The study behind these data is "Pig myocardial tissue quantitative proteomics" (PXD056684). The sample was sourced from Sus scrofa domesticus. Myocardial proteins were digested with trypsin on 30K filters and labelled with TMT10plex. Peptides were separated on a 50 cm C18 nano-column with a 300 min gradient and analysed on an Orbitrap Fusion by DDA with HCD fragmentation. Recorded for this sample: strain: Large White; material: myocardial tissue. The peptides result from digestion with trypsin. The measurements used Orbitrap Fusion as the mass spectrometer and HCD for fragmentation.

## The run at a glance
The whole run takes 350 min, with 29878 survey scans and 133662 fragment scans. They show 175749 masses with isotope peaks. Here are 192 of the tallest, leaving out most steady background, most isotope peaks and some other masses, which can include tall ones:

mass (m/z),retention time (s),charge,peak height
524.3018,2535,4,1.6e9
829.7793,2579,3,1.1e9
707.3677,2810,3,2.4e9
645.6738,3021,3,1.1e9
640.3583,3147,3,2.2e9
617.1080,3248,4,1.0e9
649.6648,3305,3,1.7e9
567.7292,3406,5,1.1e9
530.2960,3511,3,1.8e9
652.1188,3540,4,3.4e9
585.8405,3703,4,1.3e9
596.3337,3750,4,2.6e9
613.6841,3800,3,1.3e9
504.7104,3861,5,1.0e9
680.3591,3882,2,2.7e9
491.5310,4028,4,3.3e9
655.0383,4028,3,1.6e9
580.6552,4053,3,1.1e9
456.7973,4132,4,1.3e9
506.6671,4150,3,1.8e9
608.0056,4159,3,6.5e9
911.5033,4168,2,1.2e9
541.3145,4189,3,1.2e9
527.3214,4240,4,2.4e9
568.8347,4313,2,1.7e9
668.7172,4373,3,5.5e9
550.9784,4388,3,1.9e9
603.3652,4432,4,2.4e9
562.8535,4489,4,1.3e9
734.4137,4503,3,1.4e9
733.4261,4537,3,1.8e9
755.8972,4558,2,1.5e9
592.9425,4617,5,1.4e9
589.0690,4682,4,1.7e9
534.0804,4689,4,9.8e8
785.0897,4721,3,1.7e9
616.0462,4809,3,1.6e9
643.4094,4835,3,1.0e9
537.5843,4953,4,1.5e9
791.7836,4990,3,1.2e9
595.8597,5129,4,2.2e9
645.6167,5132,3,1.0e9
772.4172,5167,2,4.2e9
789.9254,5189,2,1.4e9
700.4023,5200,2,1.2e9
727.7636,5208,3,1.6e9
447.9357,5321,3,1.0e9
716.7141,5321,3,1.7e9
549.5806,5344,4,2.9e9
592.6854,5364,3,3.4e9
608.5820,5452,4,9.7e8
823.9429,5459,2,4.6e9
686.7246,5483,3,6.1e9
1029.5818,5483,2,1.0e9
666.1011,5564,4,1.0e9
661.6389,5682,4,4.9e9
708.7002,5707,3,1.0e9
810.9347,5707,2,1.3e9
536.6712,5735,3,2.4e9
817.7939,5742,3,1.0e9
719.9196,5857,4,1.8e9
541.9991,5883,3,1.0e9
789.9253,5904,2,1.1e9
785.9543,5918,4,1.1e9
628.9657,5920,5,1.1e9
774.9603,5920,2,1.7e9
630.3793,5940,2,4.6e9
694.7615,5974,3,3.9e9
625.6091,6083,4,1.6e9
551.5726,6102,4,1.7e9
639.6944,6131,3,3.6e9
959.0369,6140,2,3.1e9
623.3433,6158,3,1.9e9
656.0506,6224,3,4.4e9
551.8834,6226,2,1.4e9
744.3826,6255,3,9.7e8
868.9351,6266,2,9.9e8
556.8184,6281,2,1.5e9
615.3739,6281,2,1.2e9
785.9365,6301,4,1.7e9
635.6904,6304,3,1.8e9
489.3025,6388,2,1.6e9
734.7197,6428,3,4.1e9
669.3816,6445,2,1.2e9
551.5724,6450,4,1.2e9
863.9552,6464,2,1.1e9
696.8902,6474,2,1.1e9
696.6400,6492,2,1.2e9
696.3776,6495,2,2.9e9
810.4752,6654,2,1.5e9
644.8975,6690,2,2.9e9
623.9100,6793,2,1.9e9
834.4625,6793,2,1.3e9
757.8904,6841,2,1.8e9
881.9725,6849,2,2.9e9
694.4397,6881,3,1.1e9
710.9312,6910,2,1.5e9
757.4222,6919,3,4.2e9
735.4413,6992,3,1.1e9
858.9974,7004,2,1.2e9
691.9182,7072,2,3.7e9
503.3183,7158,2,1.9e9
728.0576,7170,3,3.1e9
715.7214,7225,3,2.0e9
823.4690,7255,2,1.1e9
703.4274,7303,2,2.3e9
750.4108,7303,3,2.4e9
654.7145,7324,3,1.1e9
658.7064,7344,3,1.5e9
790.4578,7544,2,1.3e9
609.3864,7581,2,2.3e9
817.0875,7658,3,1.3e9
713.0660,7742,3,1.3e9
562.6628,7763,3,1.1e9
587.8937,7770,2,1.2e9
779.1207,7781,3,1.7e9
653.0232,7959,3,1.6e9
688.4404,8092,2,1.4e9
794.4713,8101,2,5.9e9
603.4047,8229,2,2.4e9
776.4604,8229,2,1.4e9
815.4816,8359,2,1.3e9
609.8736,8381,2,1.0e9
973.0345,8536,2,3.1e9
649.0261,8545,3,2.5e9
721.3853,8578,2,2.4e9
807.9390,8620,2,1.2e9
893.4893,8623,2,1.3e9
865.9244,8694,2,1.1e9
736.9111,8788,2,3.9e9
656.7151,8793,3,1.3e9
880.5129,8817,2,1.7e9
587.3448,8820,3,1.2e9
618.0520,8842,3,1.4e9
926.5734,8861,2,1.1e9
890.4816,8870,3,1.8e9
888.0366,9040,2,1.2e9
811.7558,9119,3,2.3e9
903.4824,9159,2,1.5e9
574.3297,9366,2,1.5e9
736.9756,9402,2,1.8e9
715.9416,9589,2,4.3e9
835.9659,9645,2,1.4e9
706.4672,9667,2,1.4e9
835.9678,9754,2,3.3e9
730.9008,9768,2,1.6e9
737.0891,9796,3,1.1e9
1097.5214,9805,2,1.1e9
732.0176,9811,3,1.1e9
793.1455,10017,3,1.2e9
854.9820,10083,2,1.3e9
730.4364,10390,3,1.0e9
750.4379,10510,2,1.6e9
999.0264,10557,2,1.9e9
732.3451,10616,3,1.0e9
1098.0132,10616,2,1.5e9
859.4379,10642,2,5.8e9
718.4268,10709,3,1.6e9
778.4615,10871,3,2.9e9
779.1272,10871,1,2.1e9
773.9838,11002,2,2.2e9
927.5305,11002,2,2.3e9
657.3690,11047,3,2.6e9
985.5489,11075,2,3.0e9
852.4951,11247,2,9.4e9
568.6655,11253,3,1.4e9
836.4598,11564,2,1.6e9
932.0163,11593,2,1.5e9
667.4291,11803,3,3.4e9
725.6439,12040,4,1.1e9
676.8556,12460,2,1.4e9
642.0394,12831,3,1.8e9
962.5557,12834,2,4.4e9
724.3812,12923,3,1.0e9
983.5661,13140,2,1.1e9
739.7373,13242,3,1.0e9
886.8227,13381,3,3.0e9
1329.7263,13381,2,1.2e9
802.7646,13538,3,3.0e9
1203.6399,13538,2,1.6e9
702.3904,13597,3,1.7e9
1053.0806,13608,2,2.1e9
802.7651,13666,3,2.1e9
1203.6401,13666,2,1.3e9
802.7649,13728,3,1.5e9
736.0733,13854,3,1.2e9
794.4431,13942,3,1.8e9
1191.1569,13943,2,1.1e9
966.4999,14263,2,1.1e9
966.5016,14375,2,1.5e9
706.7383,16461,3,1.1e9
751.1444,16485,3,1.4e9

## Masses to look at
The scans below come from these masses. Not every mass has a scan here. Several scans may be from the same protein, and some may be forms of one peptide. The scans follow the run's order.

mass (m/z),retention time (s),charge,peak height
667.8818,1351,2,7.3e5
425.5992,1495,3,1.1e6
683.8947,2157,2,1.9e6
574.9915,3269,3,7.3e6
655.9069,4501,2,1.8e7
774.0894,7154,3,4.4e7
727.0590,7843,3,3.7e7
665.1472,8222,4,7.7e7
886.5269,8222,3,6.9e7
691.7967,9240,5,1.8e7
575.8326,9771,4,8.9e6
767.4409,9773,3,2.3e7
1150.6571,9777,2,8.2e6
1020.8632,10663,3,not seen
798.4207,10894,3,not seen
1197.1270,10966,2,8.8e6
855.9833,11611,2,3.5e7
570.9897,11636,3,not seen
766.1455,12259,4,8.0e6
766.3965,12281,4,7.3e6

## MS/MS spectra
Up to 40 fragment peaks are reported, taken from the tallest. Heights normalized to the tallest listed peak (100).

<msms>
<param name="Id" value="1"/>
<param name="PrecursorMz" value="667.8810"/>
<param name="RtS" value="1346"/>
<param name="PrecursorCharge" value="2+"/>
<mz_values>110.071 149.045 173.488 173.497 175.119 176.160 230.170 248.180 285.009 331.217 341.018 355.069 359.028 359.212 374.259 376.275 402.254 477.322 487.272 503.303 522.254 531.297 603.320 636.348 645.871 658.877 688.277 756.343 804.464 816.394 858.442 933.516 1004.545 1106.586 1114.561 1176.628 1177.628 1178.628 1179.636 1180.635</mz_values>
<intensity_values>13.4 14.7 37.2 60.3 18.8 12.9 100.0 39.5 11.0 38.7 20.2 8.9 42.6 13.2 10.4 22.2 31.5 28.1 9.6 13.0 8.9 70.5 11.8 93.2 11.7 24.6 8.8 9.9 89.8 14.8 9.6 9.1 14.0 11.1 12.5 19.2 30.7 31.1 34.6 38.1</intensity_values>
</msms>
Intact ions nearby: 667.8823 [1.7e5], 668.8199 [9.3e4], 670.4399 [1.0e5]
Marked peaks:
cleaved tag 230.17
y5+ 804.46
b3+ 531.30
b1+ 331.22
b2+ 402.25
y2+ 477.32
precursor-H2O++ 658.88
y1+ 376.28
y7+ 1004.55
a3+ 503.30
a2+ 374.26
b6+ 858.44
y6+ 933.52
Interpretation: [TMT6plex]-TAEPTETK[TMT6plex]
Reliability: very strong
Lower-ranked matches: none

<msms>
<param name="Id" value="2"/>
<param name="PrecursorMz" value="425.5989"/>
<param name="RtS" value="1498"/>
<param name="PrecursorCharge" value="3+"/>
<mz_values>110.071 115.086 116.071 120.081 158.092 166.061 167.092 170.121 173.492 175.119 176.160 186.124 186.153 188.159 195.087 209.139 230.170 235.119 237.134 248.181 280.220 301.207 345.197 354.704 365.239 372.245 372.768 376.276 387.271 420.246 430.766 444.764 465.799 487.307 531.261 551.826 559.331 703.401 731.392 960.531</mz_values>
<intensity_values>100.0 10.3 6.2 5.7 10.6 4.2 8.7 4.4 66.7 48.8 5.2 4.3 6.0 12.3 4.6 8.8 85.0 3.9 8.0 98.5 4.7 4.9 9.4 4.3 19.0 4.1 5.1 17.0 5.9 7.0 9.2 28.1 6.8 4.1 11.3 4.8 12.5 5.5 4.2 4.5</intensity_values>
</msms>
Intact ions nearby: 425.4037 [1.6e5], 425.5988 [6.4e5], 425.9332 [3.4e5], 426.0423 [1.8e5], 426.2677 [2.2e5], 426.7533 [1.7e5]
Marked peaks:
cleaved tag 230.17
y1+ 175.12
b4++ 444.76
y1-NH3+ 158.09
b1+ 345.20
y6++ 465.80
y3+ 387.27
Interpretation: [TMT6plex]-DK[TMT6plex]GEIVR
Reliability: moderate
Lower-ranked matches: none

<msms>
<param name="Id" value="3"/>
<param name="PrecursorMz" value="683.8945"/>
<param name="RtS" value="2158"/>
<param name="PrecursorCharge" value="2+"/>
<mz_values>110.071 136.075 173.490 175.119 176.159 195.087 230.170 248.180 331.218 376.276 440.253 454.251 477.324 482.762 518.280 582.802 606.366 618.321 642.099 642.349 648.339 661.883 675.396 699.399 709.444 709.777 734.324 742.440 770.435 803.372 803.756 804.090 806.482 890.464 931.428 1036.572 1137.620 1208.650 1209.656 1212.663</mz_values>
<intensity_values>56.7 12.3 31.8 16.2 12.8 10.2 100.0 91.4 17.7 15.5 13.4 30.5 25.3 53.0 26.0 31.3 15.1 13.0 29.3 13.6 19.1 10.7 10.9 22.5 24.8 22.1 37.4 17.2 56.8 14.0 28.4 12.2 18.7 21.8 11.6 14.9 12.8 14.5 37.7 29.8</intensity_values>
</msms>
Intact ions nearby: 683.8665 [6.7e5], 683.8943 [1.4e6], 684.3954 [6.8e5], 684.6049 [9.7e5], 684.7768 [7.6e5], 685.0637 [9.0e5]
Marked peaks:
cleaved tag 230.17
y2+ 477.32
b6+ 890.46
b4+ 648.34
y5+ 806.48
b1+ 331.22
y1+ 376.28
y3+ 606.37
y7+ 1036.57
Interpretation: [TMT6plex]-TTESIETK[TMT6plex]
Reliability: strong
Lower-ranked matches: none

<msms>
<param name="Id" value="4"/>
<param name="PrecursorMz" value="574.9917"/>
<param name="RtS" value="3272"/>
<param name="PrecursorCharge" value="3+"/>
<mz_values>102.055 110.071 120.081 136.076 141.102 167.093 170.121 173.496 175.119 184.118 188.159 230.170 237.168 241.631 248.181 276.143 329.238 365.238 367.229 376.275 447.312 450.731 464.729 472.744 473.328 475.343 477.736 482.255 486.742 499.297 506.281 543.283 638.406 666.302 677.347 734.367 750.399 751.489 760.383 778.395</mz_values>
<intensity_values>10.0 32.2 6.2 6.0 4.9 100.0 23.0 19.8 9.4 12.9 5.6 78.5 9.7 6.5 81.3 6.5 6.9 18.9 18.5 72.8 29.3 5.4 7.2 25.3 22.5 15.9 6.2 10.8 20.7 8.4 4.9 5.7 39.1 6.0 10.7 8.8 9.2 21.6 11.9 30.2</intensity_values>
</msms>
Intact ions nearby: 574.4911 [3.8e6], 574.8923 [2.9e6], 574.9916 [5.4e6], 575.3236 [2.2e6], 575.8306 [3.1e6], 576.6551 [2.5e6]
Marked peaks:
cleaved tag 230.17
y1+ 376.28
y3+ 638.41
imm H 110.07
b5+ 778.40
y4+ 751.49
b6++ 486.74
y2+ 475.34
b5-H2O+ 760.38
b4+ 677.35
a5+ 750.40
b1+ 329.24
b6-H2O++ 477.74
imm Y 136.08
b7++ 543.28
Interpretation: [TMT6plex]-VSC[Carbamidomethyl]TTH[Carbamidomethyl]LYVK[TMT6plex]
Reliability: strong
Lower-ranked matches: none

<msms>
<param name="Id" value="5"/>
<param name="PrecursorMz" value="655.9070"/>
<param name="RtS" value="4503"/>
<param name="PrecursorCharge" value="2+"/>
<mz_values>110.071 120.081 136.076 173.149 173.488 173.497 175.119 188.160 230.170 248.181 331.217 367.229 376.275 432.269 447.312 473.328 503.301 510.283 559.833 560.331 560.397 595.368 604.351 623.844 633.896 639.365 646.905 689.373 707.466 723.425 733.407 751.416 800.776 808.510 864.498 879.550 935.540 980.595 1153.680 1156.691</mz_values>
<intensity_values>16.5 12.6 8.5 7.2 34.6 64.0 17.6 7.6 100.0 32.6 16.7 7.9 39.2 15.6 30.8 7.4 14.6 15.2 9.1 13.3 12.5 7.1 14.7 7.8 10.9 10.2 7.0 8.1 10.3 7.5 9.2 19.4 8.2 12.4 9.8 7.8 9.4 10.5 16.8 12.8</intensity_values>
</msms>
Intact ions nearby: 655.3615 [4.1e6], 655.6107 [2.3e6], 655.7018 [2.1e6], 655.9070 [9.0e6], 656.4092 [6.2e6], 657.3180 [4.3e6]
Marked peaks:
cleaved tag 230.17
y1+ 376.28
y2+ 447.31
b5+ 751.42
b1+ 331.22
b2+ 432.27
b4+ 604.35
b3+ 503.30
imm F 120.08
y3+ 560.40
y5+ 808.51
y7+ 980.60
y4+ 707.47
b6+ 864.50
b7+ 935.54
b5-H2O+ 733.41
y6+ 879.55
a5+ 723.43
precursor-H2O++ 646.91
Interpretation: [TMT6plex]-TTATFIAK[TMT6plex]
Reliability: very strong
Lower-ranked matches: none

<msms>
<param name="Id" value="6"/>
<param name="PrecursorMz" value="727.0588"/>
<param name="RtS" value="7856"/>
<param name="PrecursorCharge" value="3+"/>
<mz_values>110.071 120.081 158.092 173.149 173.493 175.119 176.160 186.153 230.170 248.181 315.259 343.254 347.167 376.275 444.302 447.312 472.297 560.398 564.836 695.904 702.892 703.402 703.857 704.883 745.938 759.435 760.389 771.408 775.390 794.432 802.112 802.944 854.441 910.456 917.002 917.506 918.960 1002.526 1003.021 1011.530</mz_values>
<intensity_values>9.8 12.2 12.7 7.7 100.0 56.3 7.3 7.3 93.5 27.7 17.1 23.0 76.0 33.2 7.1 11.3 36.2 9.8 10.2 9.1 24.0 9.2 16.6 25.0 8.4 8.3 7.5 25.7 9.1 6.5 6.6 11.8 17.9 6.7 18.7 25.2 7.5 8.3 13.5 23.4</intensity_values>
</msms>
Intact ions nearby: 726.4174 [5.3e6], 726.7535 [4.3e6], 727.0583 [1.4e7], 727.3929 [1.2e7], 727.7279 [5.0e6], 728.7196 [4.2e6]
Marked peaks:
cleaved tag 230.17
y3+ 347.17
y1+ 175.12
b2+ 472.30
b5+ 771.41
b12++ iso1 917.51
y10++ 704.88
b8++ 702.89
b1+ 343.25
b12++ 917.00
y13++ 854.44
a1+ 315.26
b14++ 1003.02
y1-NH3+ 158.09
imm F 120.08
b10++ 802.94
b6++ 564.84
y7+ 775.39
b9++ 759.44
y14++ 918.96
a2+ 444.30
y14-NH3++ 910.46
b10-NH3++ 794.43
Interpretation: [TMT6plex]-LEPSDK[TMT6plex]FEISIDGDR
Reliability: very strong
Lower-ranked matches: none

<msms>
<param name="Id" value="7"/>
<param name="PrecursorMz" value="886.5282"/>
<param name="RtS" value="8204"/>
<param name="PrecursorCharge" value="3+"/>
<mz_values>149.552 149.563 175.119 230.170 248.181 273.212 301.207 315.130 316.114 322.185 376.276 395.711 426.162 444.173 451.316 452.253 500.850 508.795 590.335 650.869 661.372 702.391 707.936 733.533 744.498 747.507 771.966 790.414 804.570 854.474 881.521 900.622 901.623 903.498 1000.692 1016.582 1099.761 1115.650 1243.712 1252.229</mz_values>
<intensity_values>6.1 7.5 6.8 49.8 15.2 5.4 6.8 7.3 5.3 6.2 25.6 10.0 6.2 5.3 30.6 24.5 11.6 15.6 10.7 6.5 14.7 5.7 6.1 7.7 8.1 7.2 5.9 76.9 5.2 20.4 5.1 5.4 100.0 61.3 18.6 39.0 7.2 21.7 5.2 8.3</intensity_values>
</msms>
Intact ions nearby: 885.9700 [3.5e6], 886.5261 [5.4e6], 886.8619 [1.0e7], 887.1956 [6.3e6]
Marked peaks:
y4+ 901.62
b6+ 790.41
b7+ 903.50
cleaved tag 230.17
b8+ 1016.58
y4++ 451.32
y1+ 376.28
b9+ 1115.65
y5+ 1000.69
b5+ 661.37
y5++ 500.85
b4+ 590.34
y2+ 733.53
int(QGE) 315.13
y6+ 1099.76
b1+ 301.21
y9++ 707.94
y10++ 771.97
a1+ 273.21
int(GEE) 316.11
int(QGEE) 444.17
y3+ 804.57
b10+ 1243.71
Interpretation: [TMT6plex]-ATSTAELLVQGEEVVPAK[TMT6plex]K[TMT6plex]
Reliability: very strong
Lower-ranked matches: none

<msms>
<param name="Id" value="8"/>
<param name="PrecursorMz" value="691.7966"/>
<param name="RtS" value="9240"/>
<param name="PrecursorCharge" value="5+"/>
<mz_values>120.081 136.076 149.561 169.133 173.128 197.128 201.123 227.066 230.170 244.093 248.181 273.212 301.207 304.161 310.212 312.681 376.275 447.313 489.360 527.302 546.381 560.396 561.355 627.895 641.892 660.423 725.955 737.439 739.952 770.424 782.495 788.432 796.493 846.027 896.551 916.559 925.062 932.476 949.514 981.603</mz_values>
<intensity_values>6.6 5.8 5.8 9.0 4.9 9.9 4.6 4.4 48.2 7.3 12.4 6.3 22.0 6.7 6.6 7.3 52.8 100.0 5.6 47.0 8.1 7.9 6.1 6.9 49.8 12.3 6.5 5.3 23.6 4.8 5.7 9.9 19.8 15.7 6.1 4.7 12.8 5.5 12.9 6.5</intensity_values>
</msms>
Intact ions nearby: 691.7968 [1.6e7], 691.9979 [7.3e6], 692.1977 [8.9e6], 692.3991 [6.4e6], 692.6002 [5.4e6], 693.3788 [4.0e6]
Marked peaks:
y2+ 447.31
y1+ 376.28
b8++ 641.89
cleaved tag 230.17
b3+ 527.30
b10++ 739.95
b1+ 301.21
b11++ 796.49
b12++ 846.03
y7+ 949.51
b14++ 925.06
y4+ 660.42
int(PV) 197.13
int(PV-CO) 169.13
y3+ 546.38
int(QD) 244.09
int(PVI) 310.21
b15++ 981.60
a1+ 273.21
b13++ 896.55
b5+ 737.44
int(IS-CO) 173.13
int(IS) 201.12
Interpretation: [TMT6plex]-APEPISTK[TMT6plex]PVIVTGLQDTTVSSDNVAK[TMT6plex]
Reliability: very strong
Lower-ranked matches: none

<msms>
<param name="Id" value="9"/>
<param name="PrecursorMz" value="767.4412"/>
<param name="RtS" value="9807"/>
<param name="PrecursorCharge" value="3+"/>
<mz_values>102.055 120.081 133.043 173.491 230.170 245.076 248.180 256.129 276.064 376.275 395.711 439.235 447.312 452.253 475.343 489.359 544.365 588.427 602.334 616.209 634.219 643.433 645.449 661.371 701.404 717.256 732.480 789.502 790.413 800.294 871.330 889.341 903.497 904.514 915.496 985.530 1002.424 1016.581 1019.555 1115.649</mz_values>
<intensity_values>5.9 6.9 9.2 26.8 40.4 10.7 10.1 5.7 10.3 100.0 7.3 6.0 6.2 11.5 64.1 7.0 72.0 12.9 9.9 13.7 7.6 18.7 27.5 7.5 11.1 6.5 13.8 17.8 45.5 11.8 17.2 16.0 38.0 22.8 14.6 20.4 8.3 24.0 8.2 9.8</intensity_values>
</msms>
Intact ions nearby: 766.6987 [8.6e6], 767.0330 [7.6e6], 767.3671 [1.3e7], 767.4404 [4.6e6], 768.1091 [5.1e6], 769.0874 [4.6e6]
Against scan 7, the neutral mass is about 357.26 Da lighter. Shared peaks include scan 7's b5+, b6+, b7+, b8+, b9+ and y1+. Shifted by that mass: that scan's y3+ to 447.31 (y2+ here), y4+ to 544.37 (y3+ here), y5+ to 643.43 (y4+ here).
Marked peaks:
y1+ 376.28
y3+ 544.37
b6+ 790.41
cleaved tag 230.17
b7+ 903.50
b8+ 1016.58
y4+ 643.43
b9+ 1115.65
b5+ 661.37
y2+ 447.31
imm E 102.06
Interpretation: [TMT6plex]-ATSTAELLVQGEEVVPAK[TMT6plex]
Reliability: very strong
Lower-ranked matches: none

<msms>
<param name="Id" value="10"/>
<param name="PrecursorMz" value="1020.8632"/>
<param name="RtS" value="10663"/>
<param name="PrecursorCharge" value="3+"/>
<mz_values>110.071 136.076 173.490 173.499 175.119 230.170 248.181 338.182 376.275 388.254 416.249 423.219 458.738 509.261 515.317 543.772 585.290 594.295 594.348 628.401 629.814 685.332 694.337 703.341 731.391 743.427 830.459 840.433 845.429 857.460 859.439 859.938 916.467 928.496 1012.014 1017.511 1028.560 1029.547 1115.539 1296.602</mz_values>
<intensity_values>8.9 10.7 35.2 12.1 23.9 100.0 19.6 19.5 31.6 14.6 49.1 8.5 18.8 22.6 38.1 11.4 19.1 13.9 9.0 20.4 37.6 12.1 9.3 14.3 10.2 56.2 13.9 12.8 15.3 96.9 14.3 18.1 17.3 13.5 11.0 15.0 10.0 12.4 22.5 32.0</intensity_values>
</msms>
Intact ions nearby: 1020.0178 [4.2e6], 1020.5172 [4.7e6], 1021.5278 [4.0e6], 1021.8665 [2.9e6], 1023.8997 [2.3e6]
Marked peaks:
cleaved tag 230.17
y7+ 857.46
y1+ 175.12
b8+ 916.47
b7+ 845.43
b9+ 1017.51
y8+ 928.50
y7-NH3+ 840.43
y9+ 1029.55
Interpretation: [TMT6plex]-ATNGSGQATSTAELLVTAETAPPNFVQR
Reliability: strong
Lower-ranked matches: none

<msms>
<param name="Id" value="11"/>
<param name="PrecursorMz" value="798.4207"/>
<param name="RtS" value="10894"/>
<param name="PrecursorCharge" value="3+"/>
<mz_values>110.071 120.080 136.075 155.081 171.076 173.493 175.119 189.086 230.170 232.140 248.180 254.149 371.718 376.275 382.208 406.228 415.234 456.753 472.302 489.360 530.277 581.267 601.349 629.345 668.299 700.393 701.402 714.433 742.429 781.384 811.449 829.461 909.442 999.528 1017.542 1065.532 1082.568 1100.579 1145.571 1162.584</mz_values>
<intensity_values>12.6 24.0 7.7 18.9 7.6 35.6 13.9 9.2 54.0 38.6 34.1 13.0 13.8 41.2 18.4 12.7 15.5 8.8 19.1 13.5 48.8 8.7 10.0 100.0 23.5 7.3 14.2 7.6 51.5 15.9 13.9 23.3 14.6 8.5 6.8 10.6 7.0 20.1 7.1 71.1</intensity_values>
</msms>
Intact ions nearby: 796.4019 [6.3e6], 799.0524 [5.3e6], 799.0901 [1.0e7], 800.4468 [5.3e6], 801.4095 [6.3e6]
Marked peaks:
b4+ 629.35
y11+ 1162.58
cleaved tag 230.17
b5+ 742.43
b3+ 530.28
y2+ 232.14
imm F 120.08
y6+ 668.30
b6+ 829.46
b9-H2O+ 1100.58
int(PG) 155.08
int(PGVQ) 382.21
y7+ 781.38
y8+ 909.44
y1+ 175.12
b6-H2O+ 811.45
int(PGV) 254.15
y10+ 1065.53
a4+ 601.35
int(ST) 189.09
y5+ 581.27
b8-H2O+ 999.53
int(ST-H2O) 171.08
a5+ 714.43
b8+ 1017.54
Interpretation: [TMT6plex]-DGQVISTSTLPGVQISFSDGR
Reliability: very strong
Lower-ranked matches: none

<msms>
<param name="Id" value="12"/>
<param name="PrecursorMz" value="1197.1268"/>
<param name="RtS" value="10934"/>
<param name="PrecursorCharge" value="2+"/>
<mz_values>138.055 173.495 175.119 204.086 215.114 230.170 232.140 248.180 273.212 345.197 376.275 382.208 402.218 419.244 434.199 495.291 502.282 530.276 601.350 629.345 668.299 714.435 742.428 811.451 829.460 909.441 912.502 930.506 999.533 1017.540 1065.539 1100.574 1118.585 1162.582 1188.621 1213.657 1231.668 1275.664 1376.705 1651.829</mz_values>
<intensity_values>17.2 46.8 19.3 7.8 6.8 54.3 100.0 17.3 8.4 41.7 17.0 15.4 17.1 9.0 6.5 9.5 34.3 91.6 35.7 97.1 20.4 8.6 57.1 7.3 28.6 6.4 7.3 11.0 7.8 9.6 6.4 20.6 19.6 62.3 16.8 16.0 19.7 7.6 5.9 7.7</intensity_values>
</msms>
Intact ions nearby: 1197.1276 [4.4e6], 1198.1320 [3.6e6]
The same neutral mass as scan 11, at another charge. Recurring here: that scan's b6+, b8+, y1+, y2+, y6+, y8+, y10+ and y11+.
Marked peaks:
y2+ 232.14
b4+ 629.35
b3+ 530.28
y11+ 1162.58
b5+ 742.43
cleaved tag 230.17
b1+ 345.20
a4+ 601.35
a3+ 502.28
b6+ 829.46
b9-H2O+ 1100.57
y6+ 668.30
b10+ 1231.67
b9+ 1118.59
y1+ 175.12
b2+ 402.22
precursor-NH3++ 1188.62
b10-H2O+ 1213.66
int(PGVQ) 382.21
b7+ 930.51
b8+ 1017.54
int(PGVQI) 495.29
a5+ 714.44
b8-H2O+ 999.53
y16+ 1651.83
y12+ 1275.66
b7-H2O+ 912.50
b6-H2O+ 811.45
y2-NH3+ 215.11
y4+ 434.20
y10+ 1065.54
y8+ 909.44
y13+ 1376.71
Interpretation: [TMT6plex]-DGQVISTSTLPGVQISFSDGR
Reliability: very strong
Lower-ranked matches: none

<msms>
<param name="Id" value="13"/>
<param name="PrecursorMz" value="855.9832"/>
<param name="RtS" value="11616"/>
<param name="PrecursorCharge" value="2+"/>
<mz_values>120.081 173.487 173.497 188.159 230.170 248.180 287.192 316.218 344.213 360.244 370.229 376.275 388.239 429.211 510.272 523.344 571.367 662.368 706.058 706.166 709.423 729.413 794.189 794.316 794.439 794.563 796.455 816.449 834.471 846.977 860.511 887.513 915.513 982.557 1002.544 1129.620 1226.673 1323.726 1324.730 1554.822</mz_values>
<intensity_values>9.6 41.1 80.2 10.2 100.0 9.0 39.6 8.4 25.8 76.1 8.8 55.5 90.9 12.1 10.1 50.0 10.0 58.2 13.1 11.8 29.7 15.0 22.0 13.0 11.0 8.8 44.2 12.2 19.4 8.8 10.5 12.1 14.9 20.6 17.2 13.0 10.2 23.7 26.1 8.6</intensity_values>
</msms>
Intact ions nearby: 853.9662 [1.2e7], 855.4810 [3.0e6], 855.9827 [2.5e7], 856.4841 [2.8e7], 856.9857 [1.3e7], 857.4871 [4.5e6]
Marked peaks:
cleaved tag 230.17
b2+ 388.24
a2+ 360.24
y9++ 662.37
y1+ 376.28
y2+ 523.34
y4+ 796.46
b1+ 287.19
y3+ 709.42
y9+ iso1 1324.73
y9+ 1323.73
y6+ 982.56
b8+ 1002.54
b5+ 729.41
b7+ 915.51
y7+ 1129.62
b6+ 816.45
int(PPFS) 429.21
a7+ 887.51
y8+ 1226.67
imm F 120.08
precursor-H2O++ 846.98
b2-H2O+ 370.23
Interpretation: [TMT6plex]-GTPPFSVSWFK[TMT6plex]
Reliability: very strong
Lower-ranked matches: none

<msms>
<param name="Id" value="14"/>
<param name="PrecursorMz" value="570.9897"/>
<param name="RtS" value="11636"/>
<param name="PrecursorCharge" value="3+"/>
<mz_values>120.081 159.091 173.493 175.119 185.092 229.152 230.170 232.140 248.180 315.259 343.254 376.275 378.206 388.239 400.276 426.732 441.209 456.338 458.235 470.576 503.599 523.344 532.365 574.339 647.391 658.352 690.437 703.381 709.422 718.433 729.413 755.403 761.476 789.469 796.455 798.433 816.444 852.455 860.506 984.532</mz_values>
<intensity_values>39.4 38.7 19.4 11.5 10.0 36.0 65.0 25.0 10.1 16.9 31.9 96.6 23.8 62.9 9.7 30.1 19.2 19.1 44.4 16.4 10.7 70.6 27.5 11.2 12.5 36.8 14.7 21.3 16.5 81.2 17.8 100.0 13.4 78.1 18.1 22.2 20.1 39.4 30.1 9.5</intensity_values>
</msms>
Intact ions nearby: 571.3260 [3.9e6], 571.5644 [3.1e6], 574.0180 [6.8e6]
The same neutral mass as scan 13, at another charge and at about the same time. Recurring here: scan 13's b2+, b5+, b6+, y1+, y2+, y3+ and y4+.
Marked peaks:
y1+ 376.28
y2+ 523.34
cleaved tag 230.17
b2+ 388.24
imm F 120.08
imm W 159.09
b6-H2O+ 798.43
b6+ 816.44
y4+ 796.46
b5+ 729.41
y3+ 709.42
b8-H2O+ 984.53
Interpretation: [TMT6plex]-GTPPFSVSWFK[TMT6plex]
Reliability: very strong
Lower-ranked matches: none

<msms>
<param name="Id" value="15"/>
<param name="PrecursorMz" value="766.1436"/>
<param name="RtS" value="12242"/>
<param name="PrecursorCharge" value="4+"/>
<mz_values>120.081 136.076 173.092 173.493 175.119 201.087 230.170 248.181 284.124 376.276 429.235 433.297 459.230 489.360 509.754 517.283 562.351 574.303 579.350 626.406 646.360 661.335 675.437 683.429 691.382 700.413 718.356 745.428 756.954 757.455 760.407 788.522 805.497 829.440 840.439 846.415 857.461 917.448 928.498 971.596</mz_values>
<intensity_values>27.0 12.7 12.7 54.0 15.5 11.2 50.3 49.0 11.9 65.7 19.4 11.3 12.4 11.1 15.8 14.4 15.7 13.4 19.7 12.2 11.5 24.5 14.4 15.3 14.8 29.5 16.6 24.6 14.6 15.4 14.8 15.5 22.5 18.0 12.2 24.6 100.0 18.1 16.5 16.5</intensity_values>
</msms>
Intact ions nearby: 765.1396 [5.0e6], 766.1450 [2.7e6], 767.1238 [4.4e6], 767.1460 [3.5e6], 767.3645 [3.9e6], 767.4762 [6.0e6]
Compared with scan 10, the neutral mass is about 0.98 Da heavier. Recurring here: scan 10's y1+, y7+ and y8+. Moved by the same mass: that scan's b7+ to 846.42, b8+ to 917.45.
Marked peaks:
y7+ 857.46
cleaved tag 230.17
imm F 120.08
b7+ 846.42
b5+ 661.34
y7++ 429.24
b8+ 917.45
b6+ 718.36
y8+ 928.50
y1+ 175.12
y6+ 760.41
b3+ 517.28
b4+ 574.30
y7-NH3+ 840.44
Interpretation: [TMT6plex]-ATN[Deamidated]GSGQATSTAELLVTAETAPPNFVQR
Reliability: strong
Lower-ranked matches: none

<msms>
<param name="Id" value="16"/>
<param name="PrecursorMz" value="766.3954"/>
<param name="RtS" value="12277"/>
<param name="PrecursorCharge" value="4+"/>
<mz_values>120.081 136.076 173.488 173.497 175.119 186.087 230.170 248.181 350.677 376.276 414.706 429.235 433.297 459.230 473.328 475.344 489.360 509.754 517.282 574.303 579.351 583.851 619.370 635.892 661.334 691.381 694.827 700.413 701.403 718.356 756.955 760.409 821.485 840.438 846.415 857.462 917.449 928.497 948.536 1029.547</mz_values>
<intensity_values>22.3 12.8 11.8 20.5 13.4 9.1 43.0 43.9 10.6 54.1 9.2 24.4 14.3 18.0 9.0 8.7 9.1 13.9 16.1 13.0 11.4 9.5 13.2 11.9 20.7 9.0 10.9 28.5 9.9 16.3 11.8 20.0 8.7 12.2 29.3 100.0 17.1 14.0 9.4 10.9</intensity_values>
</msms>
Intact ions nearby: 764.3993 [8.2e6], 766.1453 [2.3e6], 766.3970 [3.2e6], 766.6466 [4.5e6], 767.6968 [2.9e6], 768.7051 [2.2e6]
Marked peaks:
y7+ 857.46
cleaved tag 230.17
b7+ 846.42
y7++ 429.24
imm F 120.08
b5+ 661.33
y6+ 760.41
b8+ 917.45
b6+ 718.36
b3+ 517.28
y8+ 928.50
y1+ 175.12
b4+ 574.30
y7-NH3+ 840.44
y9+ 1029.55
int(GQ) 186.09
Interpretation: [TMT6plex]-ATN[Deamidated]GSGQATSTAELLVTAETAPPNFVQR with an M+1 precursor
Reliability: strong
Lower-ranked matches: none

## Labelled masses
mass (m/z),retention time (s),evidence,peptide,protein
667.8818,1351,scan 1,[TMT6plex]-TAEPTETK[TMT6plex],a variant or close relative of Titin (A0A8D1CN76)
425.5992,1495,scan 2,[TMT6plex]-DK[TMT6plex]GEIVR (uncertain),"a variant or close relative of Titin (A0A8D1CN76), if the peptide is right"
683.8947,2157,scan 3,[TMT6plex]-TTESIETK[TMT6plex],a variant or close relative of Titin (A0A8D1CN76)
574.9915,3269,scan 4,[TMT6plex]-VSC[Carbamidomethyl]TTH[Carbamidomethyl]LYVK[TMT6plex],a variant or close relative of Titin (A0A8D1CN76)
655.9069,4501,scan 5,[TMT6plex]-TTATFIAK[TMT6plex],a variant or close relative of Titin (A0A8D1CN76)
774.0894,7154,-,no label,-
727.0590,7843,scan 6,[TMT6plex]-LEPSDK[TMT6plex]FEISIDGDR,a variant or close relative of Titin (A0A8D1CN76)
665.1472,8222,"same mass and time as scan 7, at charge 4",[TMT6plex]-ATSTAELLVQGEEVVPAK[TMT6plex]K[TMT6plex],Titin (A0A8D1CN76)
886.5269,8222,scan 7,[TMT6plex]-ATSTAELLVQGEEVVPAK[TMT6plex]K[TMT6plex],Titin (A0A8D1CN76)
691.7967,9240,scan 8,[TMT6plex]-APEPISTK[TMT6plex]PVIVTGLQDTTVSSDNVAK[TMT6plex],a variant or close relative of Titin (A0A8D1CN76)
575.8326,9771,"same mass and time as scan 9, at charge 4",[TMT6plex]-ATSTAELLVQGEEVVPAK[TMT6plex],Titin (A0A8D1CN76)
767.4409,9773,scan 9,[TMT6plex]-ATSTAELLVQGEEVVPAK[TMT6plex],Titin (A0A8D1CN76)
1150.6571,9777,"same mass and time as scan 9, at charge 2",[TMT6plex]-ATSTAELLVQGEEVVPAK[TMT6plex],Titin (A0A8D1CN76)
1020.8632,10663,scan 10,[TMT6plex]-ATNGSGQATSTAELLVTAETAPPNFVQR,Titin (A0A8D1CN76)
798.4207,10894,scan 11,[TMT6plex]-DGQVISTSTLPGVQISFSDGR,Titin (A0A8D1CN76)
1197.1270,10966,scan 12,[TMT6plex]-DGQVISTSTLPGVQISFSDGR,Titin (A0A8D1CN76)
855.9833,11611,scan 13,[TMT6plex]-GTPPFSVSWFK[TMT6plex],a variant or close relative of Titin (A0A8D1CN76)
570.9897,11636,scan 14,[TMT6plex]-GTPPFSVSWFK[TMT6plex],a variant or close relative of Titin (A0A8D1CN76)
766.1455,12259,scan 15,[TMT6plex]-ATN[Deamidated]GSGQATSTAELLVTAETAPPNFVQR,Titin (A0A8D1CN76)
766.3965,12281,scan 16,[TMT6plex]-ATN[Deamidated]GSGQATSTAELLVTAETAPPNFVQR with an M+1 precursor,Titin (A0A8D1CN76)

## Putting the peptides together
- Scans 1, 3, 4, 5, 6, 7, 8, 9, 10, 11, 12, 13, 14, 15 and 16: 11 peptides of Titin (A0A8D1CN76) or of its close relatives. Scan 2 may belong here too.